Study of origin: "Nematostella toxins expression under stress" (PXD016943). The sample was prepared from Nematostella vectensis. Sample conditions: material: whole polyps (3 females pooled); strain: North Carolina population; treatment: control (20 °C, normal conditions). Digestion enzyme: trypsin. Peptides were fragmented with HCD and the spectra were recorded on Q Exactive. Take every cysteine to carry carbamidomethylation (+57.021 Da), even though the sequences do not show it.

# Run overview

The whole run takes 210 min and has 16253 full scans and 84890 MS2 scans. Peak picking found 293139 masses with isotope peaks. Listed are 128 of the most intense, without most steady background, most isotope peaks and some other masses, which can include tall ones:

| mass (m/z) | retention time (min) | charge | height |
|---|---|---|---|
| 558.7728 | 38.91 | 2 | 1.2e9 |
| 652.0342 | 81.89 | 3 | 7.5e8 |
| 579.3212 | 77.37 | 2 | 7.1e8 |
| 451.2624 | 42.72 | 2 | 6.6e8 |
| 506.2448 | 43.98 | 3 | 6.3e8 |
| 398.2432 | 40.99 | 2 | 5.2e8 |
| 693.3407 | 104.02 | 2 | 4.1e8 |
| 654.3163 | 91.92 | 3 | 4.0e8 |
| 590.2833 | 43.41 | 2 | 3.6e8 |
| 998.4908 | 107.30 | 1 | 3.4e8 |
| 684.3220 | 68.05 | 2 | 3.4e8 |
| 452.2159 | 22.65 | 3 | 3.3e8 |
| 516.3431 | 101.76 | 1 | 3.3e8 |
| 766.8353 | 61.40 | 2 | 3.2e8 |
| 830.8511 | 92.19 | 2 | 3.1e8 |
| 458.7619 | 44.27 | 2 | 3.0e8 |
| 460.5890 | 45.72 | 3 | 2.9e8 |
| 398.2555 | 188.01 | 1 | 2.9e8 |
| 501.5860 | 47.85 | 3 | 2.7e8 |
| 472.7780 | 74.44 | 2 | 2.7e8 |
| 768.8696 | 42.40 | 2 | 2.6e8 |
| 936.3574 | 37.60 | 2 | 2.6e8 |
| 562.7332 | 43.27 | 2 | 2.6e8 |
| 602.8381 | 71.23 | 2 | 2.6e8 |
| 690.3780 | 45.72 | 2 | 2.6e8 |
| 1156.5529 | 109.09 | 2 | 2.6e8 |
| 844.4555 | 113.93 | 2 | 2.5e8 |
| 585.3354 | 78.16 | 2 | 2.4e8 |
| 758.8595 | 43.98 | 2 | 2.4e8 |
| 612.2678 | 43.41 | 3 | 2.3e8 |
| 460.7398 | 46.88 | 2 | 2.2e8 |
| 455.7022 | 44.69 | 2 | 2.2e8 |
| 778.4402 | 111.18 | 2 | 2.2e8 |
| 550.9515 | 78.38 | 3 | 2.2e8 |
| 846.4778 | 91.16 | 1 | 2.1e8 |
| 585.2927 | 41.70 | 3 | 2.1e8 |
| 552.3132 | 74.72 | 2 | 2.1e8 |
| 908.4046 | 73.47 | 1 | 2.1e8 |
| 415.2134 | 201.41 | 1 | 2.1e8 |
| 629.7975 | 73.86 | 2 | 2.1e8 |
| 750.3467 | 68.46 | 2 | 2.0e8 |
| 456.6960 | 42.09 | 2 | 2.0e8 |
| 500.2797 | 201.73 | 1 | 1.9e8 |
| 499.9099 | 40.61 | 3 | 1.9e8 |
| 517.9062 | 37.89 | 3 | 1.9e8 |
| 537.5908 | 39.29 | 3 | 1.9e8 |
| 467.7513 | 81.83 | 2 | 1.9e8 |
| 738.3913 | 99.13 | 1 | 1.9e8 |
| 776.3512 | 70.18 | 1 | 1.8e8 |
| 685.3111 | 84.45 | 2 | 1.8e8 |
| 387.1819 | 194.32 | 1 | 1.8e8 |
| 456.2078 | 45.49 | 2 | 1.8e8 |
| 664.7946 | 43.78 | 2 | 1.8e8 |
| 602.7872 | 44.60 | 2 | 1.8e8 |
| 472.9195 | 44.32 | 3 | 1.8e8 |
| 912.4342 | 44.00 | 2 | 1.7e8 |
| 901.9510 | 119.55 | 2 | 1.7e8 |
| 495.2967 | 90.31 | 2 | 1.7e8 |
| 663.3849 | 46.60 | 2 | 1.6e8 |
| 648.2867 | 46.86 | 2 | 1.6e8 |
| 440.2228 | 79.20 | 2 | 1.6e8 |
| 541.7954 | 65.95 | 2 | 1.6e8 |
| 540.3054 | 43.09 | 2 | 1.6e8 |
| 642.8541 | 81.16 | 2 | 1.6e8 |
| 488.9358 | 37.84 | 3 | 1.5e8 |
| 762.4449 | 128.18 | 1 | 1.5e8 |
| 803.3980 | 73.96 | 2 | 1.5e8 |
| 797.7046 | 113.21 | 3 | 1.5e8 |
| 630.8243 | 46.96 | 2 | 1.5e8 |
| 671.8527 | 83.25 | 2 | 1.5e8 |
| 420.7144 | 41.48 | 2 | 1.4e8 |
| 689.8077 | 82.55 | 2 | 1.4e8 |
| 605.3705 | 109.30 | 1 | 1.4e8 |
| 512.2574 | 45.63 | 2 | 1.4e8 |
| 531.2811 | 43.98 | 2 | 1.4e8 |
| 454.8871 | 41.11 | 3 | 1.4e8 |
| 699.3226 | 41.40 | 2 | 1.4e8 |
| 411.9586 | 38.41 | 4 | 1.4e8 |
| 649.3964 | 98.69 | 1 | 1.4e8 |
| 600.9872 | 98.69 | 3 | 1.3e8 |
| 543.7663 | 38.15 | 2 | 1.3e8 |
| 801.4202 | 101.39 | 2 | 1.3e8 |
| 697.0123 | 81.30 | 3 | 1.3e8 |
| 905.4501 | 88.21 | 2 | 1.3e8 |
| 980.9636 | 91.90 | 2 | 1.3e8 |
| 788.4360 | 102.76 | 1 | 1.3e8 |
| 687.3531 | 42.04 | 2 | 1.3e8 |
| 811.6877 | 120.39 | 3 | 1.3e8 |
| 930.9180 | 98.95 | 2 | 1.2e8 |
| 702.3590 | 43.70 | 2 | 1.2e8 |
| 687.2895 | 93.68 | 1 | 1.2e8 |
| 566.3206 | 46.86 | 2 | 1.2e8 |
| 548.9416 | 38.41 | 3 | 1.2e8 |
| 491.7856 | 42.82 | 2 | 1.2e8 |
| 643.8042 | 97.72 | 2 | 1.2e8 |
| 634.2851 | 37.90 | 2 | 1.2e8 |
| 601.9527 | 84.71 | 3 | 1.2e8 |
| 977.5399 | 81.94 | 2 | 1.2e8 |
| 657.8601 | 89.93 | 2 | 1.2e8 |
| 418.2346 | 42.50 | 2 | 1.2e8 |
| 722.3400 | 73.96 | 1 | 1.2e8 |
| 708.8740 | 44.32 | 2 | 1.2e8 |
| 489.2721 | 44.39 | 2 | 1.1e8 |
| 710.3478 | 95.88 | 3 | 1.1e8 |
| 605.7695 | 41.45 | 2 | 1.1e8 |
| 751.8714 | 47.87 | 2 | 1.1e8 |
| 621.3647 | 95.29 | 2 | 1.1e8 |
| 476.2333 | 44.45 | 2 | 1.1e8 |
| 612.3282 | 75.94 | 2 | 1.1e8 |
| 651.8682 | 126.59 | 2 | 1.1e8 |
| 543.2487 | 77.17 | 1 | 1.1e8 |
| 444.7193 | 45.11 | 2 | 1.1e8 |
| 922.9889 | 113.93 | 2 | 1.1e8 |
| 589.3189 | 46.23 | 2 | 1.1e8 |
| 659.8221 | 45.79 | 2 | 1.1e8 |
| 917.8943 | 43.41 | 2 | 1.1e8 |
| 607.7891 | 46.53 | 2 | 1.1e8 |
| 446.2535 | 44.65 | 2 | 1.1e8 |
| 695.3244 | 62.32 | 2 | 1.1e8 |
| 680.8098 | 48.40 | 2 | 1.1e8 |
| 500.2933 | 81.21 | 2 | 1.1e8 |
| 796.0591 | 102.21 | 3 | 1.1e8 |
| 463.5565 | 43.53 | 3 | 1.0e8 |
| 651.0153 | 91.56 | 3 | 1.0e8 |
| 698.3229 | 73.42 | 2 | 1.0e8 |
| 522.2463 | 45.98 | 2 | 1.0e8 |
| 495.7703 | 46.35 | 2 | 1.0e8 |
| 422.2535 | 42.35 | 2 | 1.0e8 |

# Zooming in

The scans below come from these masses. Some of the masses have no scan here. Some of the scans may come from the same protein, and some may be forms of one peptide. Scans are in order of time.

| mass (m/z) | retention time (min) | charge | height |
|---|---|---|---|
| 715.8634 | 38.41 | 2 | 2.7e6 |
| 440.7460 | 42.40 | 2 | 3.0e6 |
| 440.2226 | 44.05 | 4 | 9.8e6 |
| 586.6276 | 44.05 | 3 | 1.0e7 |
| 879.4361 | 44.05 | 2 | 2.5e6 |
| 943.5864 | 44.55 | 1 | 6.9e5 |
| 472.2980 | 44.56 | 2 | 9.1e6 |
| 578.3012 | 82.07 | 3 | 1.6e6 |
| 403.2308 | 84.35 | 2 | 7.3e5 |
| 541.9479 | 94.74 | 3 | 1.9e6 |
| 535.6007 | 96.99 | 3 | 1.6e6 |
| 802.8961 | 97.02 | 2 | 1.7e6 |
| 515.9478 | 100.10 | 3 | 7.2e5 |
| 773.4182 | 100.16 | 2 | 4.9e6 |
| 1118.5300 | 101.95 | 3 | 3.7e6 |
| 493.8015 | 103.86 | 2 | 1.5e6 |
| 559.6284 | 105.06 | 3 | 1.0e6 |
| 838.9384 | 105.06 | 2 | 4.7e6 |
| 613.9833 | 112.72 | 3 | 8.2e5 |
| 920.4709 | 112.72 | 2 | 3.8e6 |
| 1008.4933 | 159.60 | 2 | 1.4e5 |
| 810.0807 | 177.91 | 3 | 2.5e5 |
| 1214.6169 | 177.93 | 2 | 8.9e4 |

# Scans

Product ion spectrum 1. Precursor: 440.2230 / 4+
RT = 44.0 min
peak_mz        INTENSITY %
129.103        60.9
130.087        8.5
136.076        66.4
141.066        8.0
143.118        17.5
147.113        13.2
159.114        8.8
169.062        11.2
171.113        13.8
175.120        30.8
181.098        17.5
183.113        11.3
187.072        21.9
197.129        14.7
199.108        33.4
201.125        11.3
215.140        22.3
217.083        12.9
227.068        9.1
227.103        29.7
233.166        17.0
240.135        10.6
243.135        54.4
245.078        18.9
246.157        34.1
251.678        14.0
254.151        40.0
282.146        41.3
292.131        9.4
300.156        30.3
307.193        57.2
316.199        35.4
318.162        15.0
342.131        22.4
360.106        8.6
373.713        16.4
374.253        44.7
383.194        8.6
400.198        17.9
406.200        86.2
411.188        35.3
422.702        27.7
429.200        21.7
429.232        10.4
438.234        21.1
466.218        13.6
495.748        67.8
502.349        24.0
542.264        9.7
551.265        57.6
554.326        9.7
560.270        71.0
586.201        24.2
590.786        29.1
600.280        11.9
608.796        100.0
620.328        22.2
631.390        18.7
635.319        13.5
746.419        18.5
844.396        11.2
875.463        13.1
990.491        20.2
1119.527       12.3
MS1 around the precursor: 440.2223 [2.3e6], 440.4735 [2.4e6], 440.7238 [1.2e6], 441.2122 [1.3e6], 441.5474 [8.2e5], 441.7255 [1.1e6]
Explained peaks: 175.120 is y1 | 246.157 is y2 | 374.253 is y3 | 502.349 is y4 | 251.678 is y4^2 | 631.390 is y5 | 316.199 is y5^2 | 746.419 is y6 | 373.713 is y6^2 | 875.463 is y7 | 438.234 is y7^2 | 990.491 is y8 | 495.748 is y8^2 | 1119.527 is y9 | 560.270 is y9^2 | 608.796 is y10^2 | 406.200 is y10^3 | 187.072 is b2 | 300.156 is b3 | 429.200 is b4 | 307.193 is y5-H2O^2 | 429.232 is y7-H2O^2 | 551.265 is y9-H2O^2 | 600.280 is y10-NH3^2 | 169.062 is b2-H2O | 282.146 is b3-H2O | 411.188 is b4-H2O | 143.118 is internal-GL-CO | 171.113 is internal-GL | 199.108 is internal-PE-CO | 215.140 is internal-LE-CO | 217.083 is internal-ED-CO | 227.068 is internal-ED-H2O | 227.103 is internal-PE | 243.135 is internal-LE | 245.078 is internal-ED | 342.131 is internal-PED | 360.106 is internal-DED | 586.201 is internal-PEDED
ID: EGLELPEDEDEKKAR
Est. probability: 99%
Alternatives: none found
Protein: Histidine kinase/HSP90-like ATPase domain-containing protein (NEMVEDRAFT_v1g178640, A7RJ66)

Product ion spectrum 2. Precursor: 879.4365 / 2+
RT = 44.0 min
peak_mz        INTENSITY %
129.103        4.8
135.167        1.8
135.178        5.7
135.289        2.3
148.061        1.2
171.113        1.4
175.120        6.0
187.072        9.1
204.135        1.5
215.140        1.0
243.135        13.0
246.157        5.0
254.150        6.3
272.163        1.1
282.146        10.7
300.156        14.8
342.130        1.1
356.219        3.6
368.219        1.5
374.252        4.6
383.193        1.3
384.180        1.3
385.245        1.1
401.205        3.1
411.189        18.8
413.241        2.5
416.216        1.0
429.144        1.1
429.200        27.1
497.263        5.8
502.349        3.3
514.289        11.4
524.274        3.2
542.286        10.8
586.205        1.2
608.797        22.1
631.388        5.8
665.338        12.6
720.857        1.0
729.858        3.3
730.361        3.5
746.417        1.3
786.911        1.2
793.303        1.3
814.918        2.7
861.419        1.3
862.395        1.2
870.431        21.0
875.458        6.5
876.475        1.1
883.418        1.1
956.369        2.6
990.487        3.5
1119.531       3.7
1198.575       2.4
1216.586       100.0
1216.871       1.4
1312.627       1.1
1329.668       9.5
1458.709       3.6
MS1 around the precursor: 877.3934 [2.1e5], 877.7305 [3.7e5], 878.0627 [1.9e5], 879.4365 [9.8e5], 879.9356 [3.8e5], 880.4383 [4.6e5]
The same neutral mass as scan 1, at another charge and at about the same time. The peaks in common include scan 1's y3, y4, y5, y6, y7, y8, y9 and y10^2.
Explained peaks: 175.120 is y1 | 246.157 is y2 | 374.252 is y3 | 502.349 is y4 | 631.388 is y5 | 746.417 is y6 | 875.458 is y7 | 990.487 is y8 | 1119.531 is y9 | 1216.586 is y10 | 608.797 is y10^2 | 1329.668 is y11 | 665.338 is y11^2 | 1458.709 is y12 | 729.858 is y12^2 | 814.918 is y14^2 | 187.072 is b2 | 300.156 is b3 | 429.200 is b4 | 542.286 is b5 | 1198.575 is y10-H2O | 720.857 is y12-H2O^2 | 282.146 is b3-H2O | 411.189 is b4-H2O | 524.274 is b5-H2O | 272.163 is a3 | 401.205 is a4 | 514.289 is a5 | 870.431 is precursor-H2O^2 | 171.113 is internal-GL | 215.140 is internal-LE-CO | 243.135 is internal-LE | 342.130 is internal-PED | 356.219 is internal-LEL | 413.241 is internal-GLEL | 586.205 is internal-PEDED | 730.361 is y12^2 M+1
ID: EGLELPEDEDEKKAR
Est. probability: 99%
Alternatives: none found
Protein: Histidine kinase/HSP90-like ATPase domain-containing protein (NEMVEDRAFT_v1g178640, A7RJ66)

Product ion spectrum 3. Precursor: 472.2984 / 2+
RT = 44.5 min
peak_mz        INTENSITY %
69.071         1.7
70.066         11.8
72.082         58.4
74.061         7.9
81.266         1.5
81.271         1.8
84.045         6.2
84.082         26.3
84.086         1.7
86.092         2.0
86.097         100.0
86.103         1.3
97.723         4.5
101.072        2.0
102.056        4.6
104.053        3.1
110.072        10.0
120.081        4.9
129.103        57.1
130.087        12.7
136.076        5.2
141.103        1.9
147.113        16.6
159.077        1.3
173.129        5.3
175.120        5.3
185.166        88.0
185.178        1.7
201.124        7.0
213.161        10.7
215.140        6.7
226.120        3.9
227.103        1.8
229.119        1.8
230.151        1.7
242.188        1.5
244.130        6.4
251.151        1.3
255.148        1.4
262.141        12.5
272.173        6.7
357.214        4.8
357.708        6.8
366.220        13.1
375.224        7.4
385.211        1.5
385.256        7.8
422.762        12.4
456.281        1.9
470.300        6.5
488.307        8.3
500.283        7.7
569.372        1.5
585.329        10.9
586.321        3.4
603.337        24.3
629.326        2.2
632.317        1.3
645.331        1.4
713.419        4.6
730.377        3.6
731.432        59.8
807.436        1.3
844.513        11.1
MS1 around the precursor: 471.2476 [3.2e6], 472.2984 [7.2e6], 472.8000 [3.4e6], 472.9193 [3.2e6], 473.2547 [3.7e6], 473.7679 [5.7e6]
Explained peaks: 147.113 is y1 | 262.141 is y2 | 375.224 is y3 | 488.307 is y4 | 603.337 is y5 | 731.432 is y6 | 366.220 is y6^2 | 844.513 is y7 | 422.762 is y7^2 | 213.161 is b2 | 456.281 is b4 | 569.372 is b5 | 129.103 is y1-H2O | 130.087 is y1-NH3 | 244.130 is y2-H2O | 357.214 is y3-H2O | 470.300 is y4-H2O | 585.329 is y5-H2O | 713.419 is y6-H2O | 357.708 is y6-NH3^2 | 185.166 is a2 | 201.124 is internal-DI-CO | 229.119 is internal-DI | 242.188 is internal-IK | 72.082 is immonium V | 84.082 is immonium K-NH3 | 86.097 is immonium L/I
ID: VIKDILDK
Est. probability: 99%
Alternatives: none found
Protein: Histidine kinase/HSP90-like ATPase domain-containing protein (NEMVEDRAFT_v1g178640, A7RJ66)
Probably mixed in: TKQDLTTEDIPR, charge 3, m/z 472.92; its peaks: 175.120 is y1 | 230.151 is b2 | 272.173 is y2 | 385.256 is y3 | 500.283 is y4 | 586.321 is b5 | 629.326 is y5 | 730.377 is y6

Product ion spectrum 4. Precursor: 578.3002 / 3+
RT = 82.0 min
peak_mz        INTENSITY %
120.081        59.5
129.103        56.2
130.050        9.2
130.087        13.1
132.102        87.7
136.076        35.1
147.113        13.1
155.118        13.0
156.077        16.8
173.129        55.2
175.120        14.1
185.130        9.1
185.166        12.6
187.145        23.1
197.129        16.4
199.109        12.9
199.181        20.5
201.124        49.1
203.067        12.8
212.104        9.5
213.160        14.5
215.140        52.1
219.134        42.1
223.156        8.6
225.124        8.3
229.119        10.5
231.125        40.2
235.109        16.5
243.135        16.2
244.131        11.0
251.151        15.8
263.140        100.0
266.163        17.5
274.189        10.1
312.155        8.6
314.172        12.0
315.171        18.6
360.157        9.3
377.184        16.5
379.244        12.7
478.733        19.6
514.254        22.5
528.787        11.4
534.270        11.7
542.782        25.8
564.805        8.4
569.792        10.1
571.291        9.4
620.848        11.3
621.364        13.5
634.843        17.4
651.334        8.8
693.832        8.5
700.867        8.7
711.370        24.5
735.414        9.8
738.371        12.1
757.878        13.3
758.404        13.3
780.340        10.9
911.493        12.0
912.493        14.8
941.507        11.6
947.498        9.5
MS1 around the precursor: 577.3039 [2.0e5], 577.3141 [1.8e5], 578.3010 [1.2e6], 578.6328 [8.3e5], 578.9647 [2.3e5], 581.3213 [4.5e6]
Explained peaks: 132.102 is y1 | 219.134 is y2 | 266.163 is b2 | 379.244 is b3 | 735.414 is b6 | 947.498 is b8 | 542.782 is b9^2 | 634.843 is b11^2 | 757.878 is b13^2 | 201.124 is y2-H2O | 534.270 is b9-NH3^2 | 569.792 is b10-NH3^2 | 360.157 is internal-IMD
ID: KHLEINPDHAIMDSL
Est. probability: 99%
Alternatives: none found
Protein: Histidine kinase/HSP90-like ATPase domain-containing protein (NEMVEDRAFT_v1g178640, A7RJ66)

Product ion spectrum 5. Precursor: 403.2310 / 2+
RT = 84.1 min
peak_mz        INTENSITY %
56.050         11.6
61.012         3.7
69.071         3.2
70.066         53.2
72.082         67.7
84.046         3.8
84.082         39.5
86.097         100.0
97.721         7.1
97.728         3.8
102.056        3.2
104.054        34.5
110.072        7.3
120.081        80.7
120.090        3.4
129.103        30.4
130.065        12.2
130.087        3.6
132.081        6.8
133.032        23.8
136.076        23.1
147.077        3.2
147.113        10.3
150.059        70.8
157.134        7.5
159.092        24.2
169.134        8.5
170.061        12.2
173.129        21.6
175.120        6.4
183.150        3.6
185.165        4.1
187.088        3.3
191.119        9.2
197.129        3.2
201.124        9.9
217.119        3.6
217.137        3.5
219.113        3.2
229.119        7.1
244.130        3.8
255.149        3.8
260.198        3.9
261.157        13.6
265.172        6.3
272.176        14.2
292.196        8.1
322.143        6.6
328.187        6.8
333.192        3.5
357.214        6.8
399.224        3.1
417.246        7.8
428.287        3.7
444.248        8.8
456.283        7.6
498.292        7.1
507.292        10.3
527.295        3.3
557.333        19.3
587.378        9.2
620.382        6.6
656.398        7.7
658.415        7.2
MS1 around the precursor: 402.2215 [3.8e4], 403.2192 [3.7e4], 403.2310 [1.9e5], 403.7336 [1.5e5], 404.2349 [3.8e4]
Explained peaks: 150.059 is y1 | 201.124 is b2 | 444.248 is b4 | 557.333 is b5 | 656.398 is b6 | 173.129 is a2 | 328.187 is internal-DLV | 357.214 is internal-LKD | 456.283 is internal-KDLV | 72.082 is immonium V | 84.082 is immonium K-NH3 | 86.097 is immonium L/I | 104.054 is immonium M
ID: SLKDLVM
Est. probability: 80%
Alternatives: none found
Protein: Histidine kinase/HSP90-like ATPase domain-containing protein (NEMVEDRAFT_v1g178640, A7RJ66), if the peptide is right

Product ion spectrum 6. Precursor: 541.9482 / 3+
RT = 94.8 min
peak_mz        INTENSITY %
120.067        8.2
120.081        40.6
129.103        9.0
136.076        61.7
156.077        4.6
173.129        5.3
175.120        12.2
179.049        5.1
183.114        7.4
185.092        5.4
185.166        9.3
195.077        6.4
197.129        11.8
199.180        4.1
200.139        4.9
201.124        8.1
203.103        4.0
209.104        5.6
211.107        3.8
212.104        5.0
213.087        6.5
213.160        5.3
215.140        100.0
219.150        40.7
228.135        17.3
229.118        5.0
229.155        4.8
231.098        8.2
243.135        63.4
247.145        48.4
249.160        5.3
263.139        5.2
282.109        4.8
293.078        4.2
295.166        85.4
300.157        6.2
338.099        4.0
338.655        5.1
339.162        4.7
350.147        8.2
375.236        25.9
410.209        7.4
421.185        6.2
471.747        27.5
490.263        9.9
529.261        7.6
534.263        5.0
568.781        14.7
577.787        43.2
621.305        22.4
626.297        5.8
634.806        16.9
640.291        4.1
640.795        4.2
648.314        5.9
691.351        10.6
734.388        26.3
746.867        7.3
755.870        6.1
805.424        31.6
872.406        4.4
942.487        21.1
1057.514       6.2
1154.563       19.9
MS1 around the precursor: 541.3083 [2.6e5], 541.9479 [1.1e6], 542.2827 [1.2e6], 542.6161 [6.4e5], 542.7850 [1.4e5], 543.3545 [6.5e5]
Explained peaks: 175.120 is y1 | 375.236 is y3 | 490.263 is y4 | 621.305 is y5 | 734.388 is y6 | 805.424 is y7 | 942.487 is y8 | 471.747 is y8^2 | 1057.514 is y9 | 529.261 is y9^2 | 1154.563 is y10 | 577.787 is y10^2 | 634.806 is y11^2 | 691.351 is y12^2 | 755.870 is y13^2 | 243.135 is b2 | 410.209 is b7^2 | 568.781 is y10-H2O^2 | 626.297 is y11-NH3^2 | 746.867 is y13-H2O^2 | 215.140 is a2 | 173.129 is internal-SL-CO | 183.114 is internal-SL-H2O | 185.092 is internal-PD-CO | 200.139 is internal-IN-CO | 201.124 is internal-SL | 209.104 is internal-HA | 212.104 is internal-NP | 213.087 is internal-PD | 228.135 is internal-IN | 350.147 is internal-PDH | 421.185 is internal-PDHA
ID: LEINPDHAIMDSLR
Est. probability: 99%
Alternatives: none found
Protein: Histidine kinase/HSP90-like ATPase domain-containing protein (NEMVEDRAFT_v1g178640, A7RJ66)

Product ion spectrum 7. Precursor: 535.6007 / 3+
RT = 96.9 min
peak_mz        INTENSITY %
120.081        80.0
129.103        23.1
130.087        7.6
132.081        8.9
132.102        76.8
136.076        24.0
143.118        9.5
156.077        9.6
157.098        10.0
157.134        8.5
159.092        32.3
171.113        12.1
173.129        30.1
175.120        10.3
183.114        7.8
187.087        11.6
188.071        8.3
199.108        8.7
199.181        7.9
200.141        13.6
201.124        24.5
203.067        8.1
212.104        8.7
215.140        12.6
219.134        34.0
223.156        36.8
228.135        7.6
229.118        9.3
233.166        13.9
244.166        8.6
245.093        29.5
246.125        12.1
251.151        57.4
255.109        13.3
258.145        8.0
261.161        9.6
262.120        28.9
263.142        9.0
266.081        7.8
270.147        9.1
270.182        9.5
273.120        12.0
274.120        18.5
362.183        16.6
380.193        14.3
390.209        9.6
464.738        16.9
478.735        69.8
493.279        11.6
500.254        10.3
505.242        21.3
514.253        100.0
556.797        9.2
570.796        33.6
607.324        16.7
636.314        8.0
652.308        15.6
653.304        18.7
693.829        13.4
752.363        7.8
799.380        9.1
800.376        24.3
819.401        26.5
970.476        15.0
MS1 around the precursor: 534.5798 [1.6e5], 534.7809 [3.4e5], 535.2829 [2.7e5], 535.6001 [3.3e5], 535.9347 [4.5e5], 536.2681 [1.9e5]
Relative to scan 4, this peptide measures about 128.10 Da lighter. Shared peaks include that scan's y1 and y2. Shifted by that mass, divided by the ion's charge: scan 4's b3 to 251.151 (b2 here), b6 to 607.324 (b5 here), b8 to 819.401 (b7 here), b9^2 to 478.735 (b8^2 here), b11^2 to 570.796 (b10^2 here).
Explained peaks: 132.102 is y1 | 219.134 is y2 | 251.151 is b2 | 380.193 is b3 | 493.279 is b4 | 607.324 is b5 | 819.401 is b7 | 478.735 is b8^2 | 514.253 is b9^2 | 570.796 is b10^2 | 636.314 is b11^2 | 693.829 is b12^2 | 201.124 is y2-H2O | 362.183 is b3-H2O | 505.242 is b9-H2O^2 | 223.156 is a2 | 200.141 is internal-IN-CO | 203.067 is internal-DS | 212.104 is internal-NP | 228.135 is internal-IN
ID: HLEINPDHAIMDSL
Est. probability: 99%
Alternatives: none found
Protein: Histidine kinase/HSP90-like ATPase domain-containing protein (NEMVEDRAFT_v1g178640, A7RJ66)

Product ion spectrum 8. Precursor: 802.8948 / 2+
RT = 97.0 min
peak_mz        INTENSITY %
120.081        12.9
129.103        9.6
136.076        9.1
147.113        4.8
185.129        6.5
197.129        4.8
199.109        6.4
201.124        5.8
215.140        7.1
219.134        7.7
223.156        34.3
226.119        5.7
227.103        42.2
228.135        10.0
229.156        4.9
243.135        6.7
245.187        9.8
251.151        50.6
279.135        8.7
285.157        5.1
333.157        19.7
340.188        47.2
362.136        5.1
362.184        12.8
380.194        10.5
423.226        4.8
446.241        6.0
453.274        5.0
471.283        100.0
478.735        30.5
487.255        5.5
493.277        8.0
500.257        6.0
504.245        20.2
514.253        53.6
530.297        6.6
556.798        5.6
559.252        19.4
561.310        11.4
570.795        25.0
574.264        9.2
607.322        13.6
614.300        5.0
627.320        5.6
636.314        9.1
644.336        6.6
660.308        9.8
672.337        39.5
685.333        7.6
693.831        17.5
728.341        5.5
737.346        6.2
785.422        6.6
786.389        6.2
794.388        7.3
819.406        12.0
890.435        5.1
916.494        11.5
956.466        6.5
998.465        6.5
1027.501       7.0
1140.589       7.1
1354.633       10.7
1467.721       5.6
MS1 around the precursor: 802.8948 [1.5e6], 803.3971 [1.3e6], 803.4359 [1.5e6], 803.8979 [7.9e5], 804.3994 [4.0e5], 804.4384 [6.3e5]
The same neutral mass as scan 7, at another charge and at about the same time. Recurring here: scan 7's b5, b7, b8^2, b9^2, b10^2, b11^2, b12^2 and y2.
Explained peaks: 219.134 is y2 | 786.389 is y7 | 998.465 is y9 | 1354.633 is y12 | 1467.721 is y13 | 251.151 is b2 | 380.194 is b3 | 493.277 is b4 | 607.322 is b5 | 819.406 is b7 | 956.466 is b8 | 478.735 is b8^2 | 1027.501 is b9 | 514.253 is b9^2 | 1140.589 is b10 | 570.795 is b10^2 | 636.314 is b11^2 | 693.831 is b12^2 | 737.346 is b13^2 | 201.124 is y2-H2O | 362.184 is b3-H2O | 728.341 is b13-H2O^2 | 223.156 is a2 | 794.388 is precursor-NH3^2 | 185.129 is internal-AI | 215.140 is internal-LE-CO | 228.135 is internal-IN | 243.135 is internal-LE
ID: HLEINPDHAIMDSL
Est. probability: 99%
Alternatives: none found
Protein: Histidine kinase/HSP90-like ATPase domain-containing protein (NEMVEDRAFT_v1g178640, A7RJ66)

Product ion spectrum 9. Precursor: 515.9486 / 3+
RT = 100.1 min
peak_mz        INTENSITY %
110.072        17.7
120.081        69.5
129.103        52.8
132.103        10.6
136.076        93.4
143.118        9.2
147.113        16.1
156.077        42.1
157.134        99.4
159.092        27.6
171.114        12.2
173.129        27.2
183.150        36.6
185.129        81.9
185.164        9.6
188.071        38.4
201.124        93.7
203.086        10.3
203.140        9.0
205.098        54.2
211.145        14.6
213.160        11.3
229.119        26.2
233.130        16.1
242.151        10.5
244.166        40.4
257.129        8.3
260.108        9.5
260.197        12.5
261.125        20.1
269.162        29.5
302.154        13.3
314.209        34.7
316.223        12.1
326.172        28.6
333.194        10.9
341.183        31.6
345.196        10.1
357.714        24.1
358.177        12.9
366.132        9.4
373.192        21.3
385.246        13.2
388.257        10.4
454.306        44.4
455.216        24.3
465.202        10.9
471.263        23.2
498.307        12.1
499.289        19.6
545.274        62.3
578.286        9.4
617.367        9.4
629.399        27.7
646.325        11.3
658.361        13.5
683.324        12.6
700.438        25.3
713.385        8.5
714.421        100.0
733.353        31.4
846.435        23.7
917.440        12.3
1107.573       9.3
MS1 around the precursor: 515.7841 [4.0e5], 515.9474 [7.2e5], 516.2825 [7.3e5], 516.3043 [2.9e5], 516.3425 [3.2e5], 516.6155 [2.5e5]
Explained peaks: 147.113 is y1 | 260.197 is y2 | 388.257 is y3 | 629.399 is y5 | 700.438 is y6 | 1107.573 is y9 | 229.119 is b2 | 326.172 is b3 | 683.324 is b6 | 129.103 is y1-H2O | 498.307 is y4-H2O | 499.289 is y4-NH3 | 201.124 is a2 | 455.216 is internal-EPID | 136.076 is immonium Y
ID: VEPIDEYAIQQLK
Est. probability: 99%
Alternatives: none found
Protein: Histidine kinase/HSP90-like ATPase domain-containing protein (NEMVEDRAFT_v1g178640, A7RJ66)

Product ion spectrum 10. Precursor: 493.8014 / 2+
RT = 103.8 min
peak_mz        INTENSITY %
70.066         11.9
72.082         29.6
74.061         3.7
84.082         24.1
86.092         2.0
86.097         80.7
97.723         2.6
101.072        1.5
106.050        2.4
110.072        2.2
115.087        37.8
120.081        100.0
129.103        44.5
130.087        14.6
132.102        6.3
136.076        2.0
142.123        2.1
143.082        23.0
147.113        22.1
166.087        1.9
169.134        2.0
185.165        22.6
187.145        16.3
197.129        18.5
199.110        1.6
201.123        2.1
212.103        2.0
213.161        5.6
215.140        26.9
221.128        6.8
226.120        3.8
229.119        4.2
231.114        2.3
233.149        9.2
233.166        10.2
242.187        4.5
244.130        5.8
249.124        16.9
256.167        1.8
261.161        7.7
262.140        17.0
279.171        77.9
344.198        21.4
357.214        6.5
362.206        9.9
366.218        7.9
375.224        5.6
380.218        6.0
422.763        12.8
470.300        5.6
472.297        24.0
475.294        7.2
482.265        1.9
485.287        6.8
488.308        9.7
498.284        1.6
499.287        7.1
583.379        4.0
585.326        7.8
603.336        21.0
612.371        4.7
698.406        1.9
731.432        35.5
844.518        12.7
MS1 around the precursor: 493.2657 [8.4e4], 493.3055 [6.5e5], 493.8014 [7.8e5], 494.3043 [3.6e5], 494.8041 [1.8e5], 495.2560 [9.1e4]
Compared with scan 3, the neutral mass is about 43.01 Da heavier. Shared peaks include scan 3's y2, y3, y4, y5, y6, y6^2, y7 and y7^2. Shifted by that mass: that scan's b2 to 256.167, b4 to 499.287, b5 to 612.371.
Explained peaks: 147.113 is y1 | 262.140 is y2 | 375.224 is y3 | 488.308 is y4 | 603.336 is y5 | 731.432 is y6 | 366.218 is y6^2 | 844.518 is y7 | 422.763 is y7^2 | 143.082 is b1 | 256.167 is b2 | 499.287 is b4 | 612.371 is b5 | 129.103 is y1-H2O | 130.087 is y1-NH3 | 244.130 is y2-H2O | 357.214 is y3-H2O | 470.300 is y4-H2O | 585.326 is y5-H2O | 482.265 is b4-NH3 | 115.087 is a1 | 485.287 is precursor-NH3^2 | 201.123 is internal-DI-CO | 229.119 is internal-DI | 242.187 is internal-IK | 72.082 is immonium V | 84.082 is immonium K-NH3 | 86.097 is immonium L/I
ID: (carb)-VIKDILDK
Est. probability: 90%
Alternatives: none found
Protein: Histidine kinase/HSP90-like ATPase domain-containing protein (NEMVEDRAFT_v1g178640, A7RJ66)

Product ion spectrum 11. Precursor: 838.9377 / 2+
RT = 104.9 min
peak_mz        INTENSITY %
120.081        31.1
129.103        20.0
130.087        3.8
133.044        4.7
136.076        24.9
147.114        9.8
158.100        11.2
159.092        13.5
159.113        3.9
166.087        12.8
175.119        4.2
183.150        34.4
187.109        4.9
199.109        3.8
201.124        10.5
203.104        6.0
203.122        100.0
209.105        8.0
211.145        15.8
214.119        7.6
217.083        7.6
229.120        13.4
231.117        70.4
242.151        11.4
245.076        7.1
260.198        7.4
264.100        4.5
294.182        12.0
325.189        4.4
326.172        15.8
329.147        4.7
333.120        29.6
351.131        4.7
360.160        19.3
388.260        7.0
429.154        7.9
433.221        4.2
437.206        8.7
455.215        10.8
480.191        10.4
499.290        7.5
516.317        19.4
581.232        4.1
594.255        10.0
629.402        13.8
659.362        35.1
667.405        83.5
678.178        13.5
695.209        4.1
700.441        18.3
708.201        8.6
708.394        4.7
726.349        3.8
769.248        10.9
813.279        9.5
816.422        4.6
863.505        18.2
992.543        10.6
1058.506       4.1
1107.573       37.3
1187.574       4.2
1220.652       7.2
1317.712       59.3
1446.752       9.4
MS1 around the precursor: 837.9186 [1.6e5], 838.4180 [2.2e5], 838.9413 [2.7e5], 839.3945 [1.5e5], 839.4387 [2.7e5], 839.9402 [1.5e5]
Relative to scan 9, the neutral mass is about 131.04 Da heavier. The peaks in common include that scan's y1, y2, y3, y5, y6 and y9. Shifted by that mass: that scan's b2 to 360.160 (b3 here).
Explained peaks: 147.114 is y1 | 260.198 is y2 | 388.260 is y3 | 516.317 is y4 | 629.402 is y5 | 700.441 is y6 | 863.505 is y7 | 992.543 is y8 | 1107.573 is y9 | 1220.652 is y10 | 1317.712 is y11 | 659.362 is y11^2 | 1446.752 is y12 | 231.117 is b2 | 360.160 is b3 | 129.103 is y1-H2O | 130.087 is y1-NH3 | 499.290 is y4-NH3 | 203.122 is a2 | 183.150 is internal-PI-CO | 201.124 is internal-VE-CO | 211.145 is internal-PI | 217.083 is internal-DE-CO | 229.120 is internal-VE | 242.151 is internal-IQ | 245.076 is internal-DE | 326.172 is internal-VEP | 455.215 is internal-EPID | 136.076 is immonium Y
ID: MVEPIDEYAIQQLK
Est. probability: 99%
Alternatives: none found
Protein: Histidine kinase/HSP90-like ATPase domain-containing protein (NEMVEDRAFT_v1g178640, A7RJ66)

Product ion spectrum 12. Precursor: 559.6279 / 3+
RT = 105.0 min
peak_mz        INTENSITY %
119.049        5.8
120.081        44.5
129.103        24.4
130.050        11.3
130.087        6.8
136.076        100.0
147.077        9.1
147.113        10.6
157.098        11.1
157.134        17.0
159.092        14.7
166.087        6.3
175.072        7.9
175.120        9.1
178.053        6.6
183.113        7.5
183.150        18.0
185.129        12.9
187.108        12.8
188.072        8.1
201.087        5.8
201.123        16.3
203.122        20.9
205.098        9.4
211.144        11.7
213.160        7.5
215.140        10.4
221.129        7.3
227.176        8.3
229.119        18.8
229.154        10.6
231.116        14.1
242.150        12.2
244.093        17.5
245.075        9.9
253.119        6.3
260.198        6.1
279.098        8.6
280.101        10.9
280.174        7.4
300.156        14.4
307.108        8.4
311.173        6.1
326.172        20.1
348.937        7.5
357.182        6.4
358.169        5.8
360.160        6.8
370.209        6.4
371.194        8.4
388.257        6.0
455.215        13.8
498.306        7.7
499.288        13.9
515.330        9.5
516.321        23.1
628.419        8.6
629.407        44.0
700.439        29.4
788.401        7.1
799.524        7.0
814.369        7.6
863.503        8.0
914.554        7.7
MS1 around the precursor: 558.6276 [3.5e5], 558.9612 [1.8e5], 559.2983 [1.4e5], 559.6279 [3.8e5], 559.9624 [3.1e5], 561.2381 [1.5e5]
Same neutral mass as scan 11, at another charge and at about the same time. Recurring here: scan 11's b3, y1, y2, y3, y4, y5, y6 and y7.
Explained peaks: 147.113 is y1 | 260.198 is y2 | 388.257 is y3 | 516.321 is y4 | 629.407 is y5 | 700.439 is y6 | 863.503 is y7 | 231.116 is b2 | 360.160 is b3 | 814.369 is b7 | 129.103 is y1-H2O | 130.087 is y1-NH3 | 498.306 is y4-H2O | 499.288 is y4-NH3 | 203.122 is a2 | 326.172 is internal-VEP | 370.209 is internal-IQQ | 455.215 is internal-EPID | 136.076 is immonium Y
ID: MVEPIDEYAIQQLK
Est. probability: 99%
Alternatives: none found
Protein: Histidine kinase/HSP90-like ATPase domain-containing protein (NEMVEDRAFT_v1g178640, A7RJ66)

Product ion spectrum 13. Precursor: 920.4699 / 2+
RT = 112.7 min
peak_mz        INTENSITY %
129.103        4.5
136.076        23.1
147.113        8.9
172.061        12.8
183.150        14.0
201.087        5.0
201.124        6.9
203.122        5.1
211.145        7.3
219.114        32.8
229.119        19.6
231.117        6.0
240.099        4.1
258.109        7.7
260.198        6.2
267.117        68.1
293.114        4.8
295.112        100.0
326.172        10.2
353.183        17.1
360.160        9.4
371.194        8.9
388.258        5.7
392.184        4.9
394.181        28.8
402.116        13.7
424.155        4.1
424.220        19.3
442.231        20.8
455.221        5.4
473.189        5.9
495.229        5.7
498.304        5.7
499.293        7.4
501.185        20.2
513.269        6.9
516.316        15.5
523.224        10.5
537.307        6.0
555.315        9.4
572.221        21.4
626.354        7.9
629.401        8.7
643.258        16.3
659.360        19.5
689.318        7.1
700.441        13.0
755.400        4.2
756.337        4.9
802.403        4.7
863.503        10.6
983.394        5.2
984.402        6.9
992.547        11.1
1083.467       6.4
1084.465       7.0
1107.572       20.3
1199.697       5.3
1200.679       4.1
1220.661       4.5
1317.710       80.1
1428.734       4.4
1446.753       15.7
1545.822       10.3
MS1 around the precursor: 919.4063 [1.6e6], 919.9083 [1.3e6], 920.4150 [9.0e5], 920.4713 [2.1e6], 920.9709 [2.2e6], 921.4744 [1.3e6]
Against scan 12, this peptide measures about 163.06 Da heavier. The peaks in common include scan 12's y1, y2, y3, y4, y5, y6 and y7. Shifted by that mass: scan 12's b2 to 394.181 (b3 here), b3 to 523.224 (b4 here).
Explained peaks: 147.113 is y1 | 260.198 is y2 | 388.258 is y3 | 516.316 is y4 | 629.401 is y5 | 700.441 is y6 | 863.503 is y7 | 992.547 is y8 | 1107.572 is y9 | 1220.661 is y10 | 1317.710 is y11 | 659.360 is y11^2 | 1446.753 is y12 | 1545.822 is y13 | 295.112 is b2 | 394.181 is b3 | 523.224 is b4 | 129.103 is y1-H2O | 498.304 is y4-H2O | 499.293 is y4-NH3 | 1428.734 is y12-H2O | 267.117 is a2 | 495.229 is a4 | 183.150 is internal-PI-CO | 201.124 is internal-VE-CO | 203.122 is internal-MV-CO | 211.145 is internal-PI | 229.119 is internal-VE | 231.117 is internal-MV | 293.114 is internal-EY | 326.172 is internal-VEP | 360.160 is internal-MVE | 689.318 is internal-PIDEYA | 136.076 is immonium Y
ID: YMVEPIDEYAIQQLK
Est. probability: 99%
Alternatives: none found
Protein: Histidine kinase/HSP90-like ATPase domain-containing protein (NEMVEDRAFT_v1g178640, A7RJ66)

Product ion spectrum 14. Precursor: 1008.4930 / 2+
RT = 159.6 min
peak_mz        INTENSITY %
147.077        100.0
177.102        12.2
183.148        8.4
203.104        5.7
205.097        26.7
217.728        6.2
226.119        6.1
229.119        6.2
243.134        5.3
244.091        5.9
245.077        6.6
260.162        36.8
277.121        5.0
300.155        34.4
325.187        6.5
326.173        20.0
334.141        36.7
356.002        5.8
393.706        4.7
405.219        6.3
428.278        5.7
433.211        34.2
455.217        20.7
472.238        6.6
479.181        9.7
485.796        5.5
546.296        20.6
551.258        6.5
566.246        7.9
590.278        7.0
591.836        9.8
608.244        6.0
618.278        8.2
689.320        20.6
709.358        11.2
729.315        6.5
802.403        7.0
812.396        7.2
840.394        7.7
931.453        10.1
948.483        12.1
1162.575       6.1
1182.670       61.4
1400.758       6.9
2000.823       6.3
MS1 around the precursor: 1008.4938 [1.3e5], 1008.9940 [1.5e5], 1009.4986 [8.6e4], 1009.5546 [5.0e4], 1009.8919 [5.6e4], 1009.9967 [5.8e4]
Explained peaks: 147.077 is y1 | 260.162 is y2 | 948.483 is y8 | 205.097 is b2 | 334.141 is b3 | 433.211 is b4 | 546.296 is b5 | 709.358 is b6 | 840.394 is b7 | 243.134 is y2-NH3 | 931.453 is y8-NH3 | 177.102 is a2 | 405.219 is a4 | 229.119 is internal-EV | 245.077 is internal-DE | 277.121 is internal-FE | 326.173 is internal-VEP | 455.217 is internal-EPID | 479.181 is internal-DEYA | 618.278 is internal-PIDEY | 689.320 is internal-PIDEYA
ID: GFEVLYMVEPIDEYAIQ
Est. probability: 99%
Alternatives: none found
Protein: Histidine kinase/HSP90-like ATPase domain-containing protein (NEMVEDRAFT_v1g178640, A7RJ66)

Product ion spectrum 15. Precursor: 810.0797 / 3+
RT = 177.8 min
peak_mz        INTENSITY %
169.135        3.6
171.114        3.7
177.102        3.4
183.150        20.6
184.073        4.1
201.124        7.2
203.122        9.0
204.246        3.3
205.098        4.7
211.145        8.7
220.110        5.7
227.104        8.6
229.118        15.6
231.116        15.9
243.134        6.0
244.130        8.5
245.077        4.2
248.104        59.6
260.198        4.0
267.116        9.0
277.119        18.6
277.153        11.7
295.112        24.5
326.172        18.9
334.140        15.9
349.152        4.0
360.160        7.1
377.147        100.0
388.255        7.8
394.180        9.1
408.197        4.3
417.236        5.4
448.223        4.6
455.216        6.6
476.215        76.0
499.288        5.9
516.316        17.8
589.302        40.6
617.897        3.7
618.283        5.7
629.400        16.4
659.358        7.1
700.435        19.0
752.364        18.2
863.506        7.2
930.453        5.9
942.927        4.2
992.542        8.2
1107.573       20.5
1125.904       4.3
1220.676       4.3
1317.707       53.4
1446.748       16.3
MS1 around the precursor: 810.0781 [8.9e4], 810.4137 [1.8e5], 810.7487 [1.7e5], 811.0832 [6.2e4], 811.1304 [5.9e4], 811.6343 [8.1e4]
Relative to scan 13, the neutral mass is about 588.29 Da heavier. Recurring here: scan 13's y5, y6, y7, y8, y9, y11, y11^2 and y12.
Explained peaks: 260.198 is y2 | 388.255 is y3 | 516.316 is y4 | 629.400 is y5 | 700.435 is y6 | 863.506 is y7 | 992.542 is y8 | 1107.573 is y9 | 1317.707 is y11 | 659.358 is y11^2 | 1446.748 is y12 | 248.104 is b2 | 377.147 is b3 | 476.215 is b4 | 589.302 is b5 | 752.364 is b6 | 499.288 is y4-NH3 | 220.110 is a2 | 349.152 is a3 | 448.223 is a4 | 183.150 is internal-PI-CO | 201.124 is internal-EV-CO | 203.122 is internal-MV-CO | 211.145 is internal-PI | 227.104 is internal-EP | 229.118 is internal-EV | 231.116 is internal-MV | 245.077 is internal-DE | 267.116 is internal-YM-CO | 277.119 is internal-FE | 295.112 is internal-YM | 326.172 is internal-VEP | 360.160 is internal-MVE | 394.180 is internal-YMV | 408.197 is internal-LYM | 455.216 is internal-EPID | 618.283 is internal-PIDEY
ID: (carb)-GFEVLYMVEPIDEYAIQQLK
Est. probability: 90%
Alternatives: none found
Protein: Histidine kinase/HSP90-like ATPase domain-containing protein (NEMVEDRAFT_v1g178640, A7RJ66)

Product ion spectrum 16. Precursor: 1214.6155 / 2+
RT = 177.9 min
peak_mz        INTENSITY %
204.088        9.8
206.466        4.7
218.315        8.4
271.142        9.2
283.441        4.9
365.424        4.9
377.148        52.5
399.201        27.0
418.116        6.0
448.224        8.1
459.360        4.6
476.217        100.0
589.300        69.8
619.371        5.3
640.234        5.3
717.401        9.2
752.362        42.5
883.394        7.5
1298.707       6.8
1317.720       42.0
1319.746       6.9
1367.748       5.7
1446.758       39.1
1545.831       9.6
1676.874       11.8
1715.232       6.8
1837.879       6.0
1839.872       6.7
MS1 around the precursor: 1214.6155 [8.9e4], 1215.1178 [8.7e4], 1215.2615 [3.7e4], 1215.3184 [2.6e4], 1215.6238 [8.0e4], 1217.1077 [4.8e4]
Explained peaks: 1317.720 is y11 | 1446.758 is y12 | 1545.831 is y13 | 1676.874 is y14 | 377.148 is b3 | 476.217 is b4 | 589.300 is b5 | 752.362 is b6 | 883.394 is b7 | 448.224 is a4
ID: (carb)-GFEVLYMVEPIDEYAIQQLK
Est. probability: 40%
Alternatives: none found
Protein: Histidine kinase/HSP90-like ATPase domain-containing protein (NEMVEDRAFT_v1g178640, A7RJ66), if the peptide is right

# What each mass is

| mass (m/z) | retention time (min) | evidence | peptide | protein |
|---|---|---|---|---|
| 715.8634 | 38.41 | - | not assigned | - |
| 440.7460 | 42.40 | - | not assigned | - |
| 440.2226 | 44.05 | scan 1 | EGLELPEDEDEKKAR | Histidine kinase/HSP90-like ATPase domain-containing protein (A7RJ66) |
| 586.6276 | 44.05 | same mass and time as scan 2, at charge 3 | EGLELPEDEDEKKAR | Histidine kinase/HSP90-like ATPase domain-containing protein (A7RJ66) |
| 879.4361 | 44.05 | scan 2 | EGLELPEDEDEKKAR | Histidine kinase/HSP90-like ATPase domain-containing protein (A7RJ66) |
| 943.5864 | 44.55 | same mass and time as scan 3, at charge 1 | VIKDILDK | Histidine kinase/HSP90-like ATPase domain-containing protein (A7RJ66) |
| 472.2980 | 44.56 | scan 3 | VIKDILDK | Histidine kinase/HSP90-like ATPase domain-containing protein (A7RJ66) |
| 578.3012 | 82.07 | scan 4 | KHLEINPDHAIMDSL | Histidine kinase/HSP90-like ATPase domain-containing protein (A7RJ66) |
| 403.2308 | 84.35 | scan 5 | SLKDLVM (uncertain) | Histidine kinase/HSP90-like ATPase domain-containing protein (A7RJ66), if the peptide is right |
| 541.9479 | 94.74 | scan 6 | LEINPDHAIMDSLR | Histidine kinase/HSP90-like ATPase domain-containing protein (A7RJ66) |
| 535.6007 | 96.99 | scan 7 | HLEINPDHAIMDSL | Histidine kinase/HSP90-like ATPase domain-containing protein (A7RJ66) |
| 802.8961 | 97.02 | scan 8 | HLEINPDHAIMDSL | Histidine kinase/HSP90-like ATPase domain-containing protein (A7RJ66) |
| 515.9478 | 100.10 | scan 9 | VEPIDEYAIQQLK | Histidine kinase/HSP90-like ATPase domain-containing protein (A7RJ66) |
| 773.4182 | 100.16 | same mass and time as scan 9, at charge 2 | VEPIDEYAIQQLK | Histidine kinase/HSP90-like ATPase domain-containing protein (A7RJ66) |
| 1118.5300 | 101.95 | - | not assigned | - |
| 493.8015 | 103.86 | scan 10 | (carb)-VIKDILDK | Histidine kinase/HSP90-like ATPase domain-containing protein (A7RJ66) |
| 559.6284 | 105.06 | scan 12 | MVEPIDEYAIQQLK | Histidine kinase/HSP90-like ATPase domain-containing protein (A7RJ66) |
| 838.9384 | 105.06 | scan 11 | MVEPIDEYAIQQLK | Histidine kinase/HSP90-like ATPase domain-containing protein (A7RJ66) |
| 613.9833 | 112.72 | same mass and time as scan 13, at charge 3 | YMVEPIDEYAIQQLK | Histidine kinase/HSP90-like ATPase domain-containing protein (A7RJ66) |
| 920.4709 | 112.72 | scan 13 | YMVEPIDEYAIQQLK | Histidine kinase/HSP90-like ATPase domain-containing protein (A7RJ66) |
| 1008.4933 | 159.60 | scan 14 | GFEVLYMVEPIDEYAIQ | Histidine kinase/HSP90-like ATPase domain-containing protein (A7RJ66) |
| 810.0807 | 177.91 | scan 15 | (carb)-GFEVLYMVEPIDEYAIQQLK | Histidine kinase/HSP90-like ATPase domain-containing protein (A7RJ66) |
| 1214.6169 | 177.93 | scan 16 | (carb)-GFEVLYMVEPIDEYAIQQLK (only a guess) | Histidine kinase/HSP90-like ATPase domain-containing protein (A7RJ66), if the peptide is right |

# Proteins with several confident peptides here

- Scans 1, 2, 3, 4, 6, 7, 8, 9, 10, 11, 12, 13, 14 and 15: 10 peptides of Histidine kinase/HSP90-like ATPase domain-containing protein (NEMVEDRAFT_v1g178640, A7RJ66). These scans cover residues 509-528, 541-555, 568-575 and 626-641 of its 727 residues. Scans 5 and 16 may belong here too.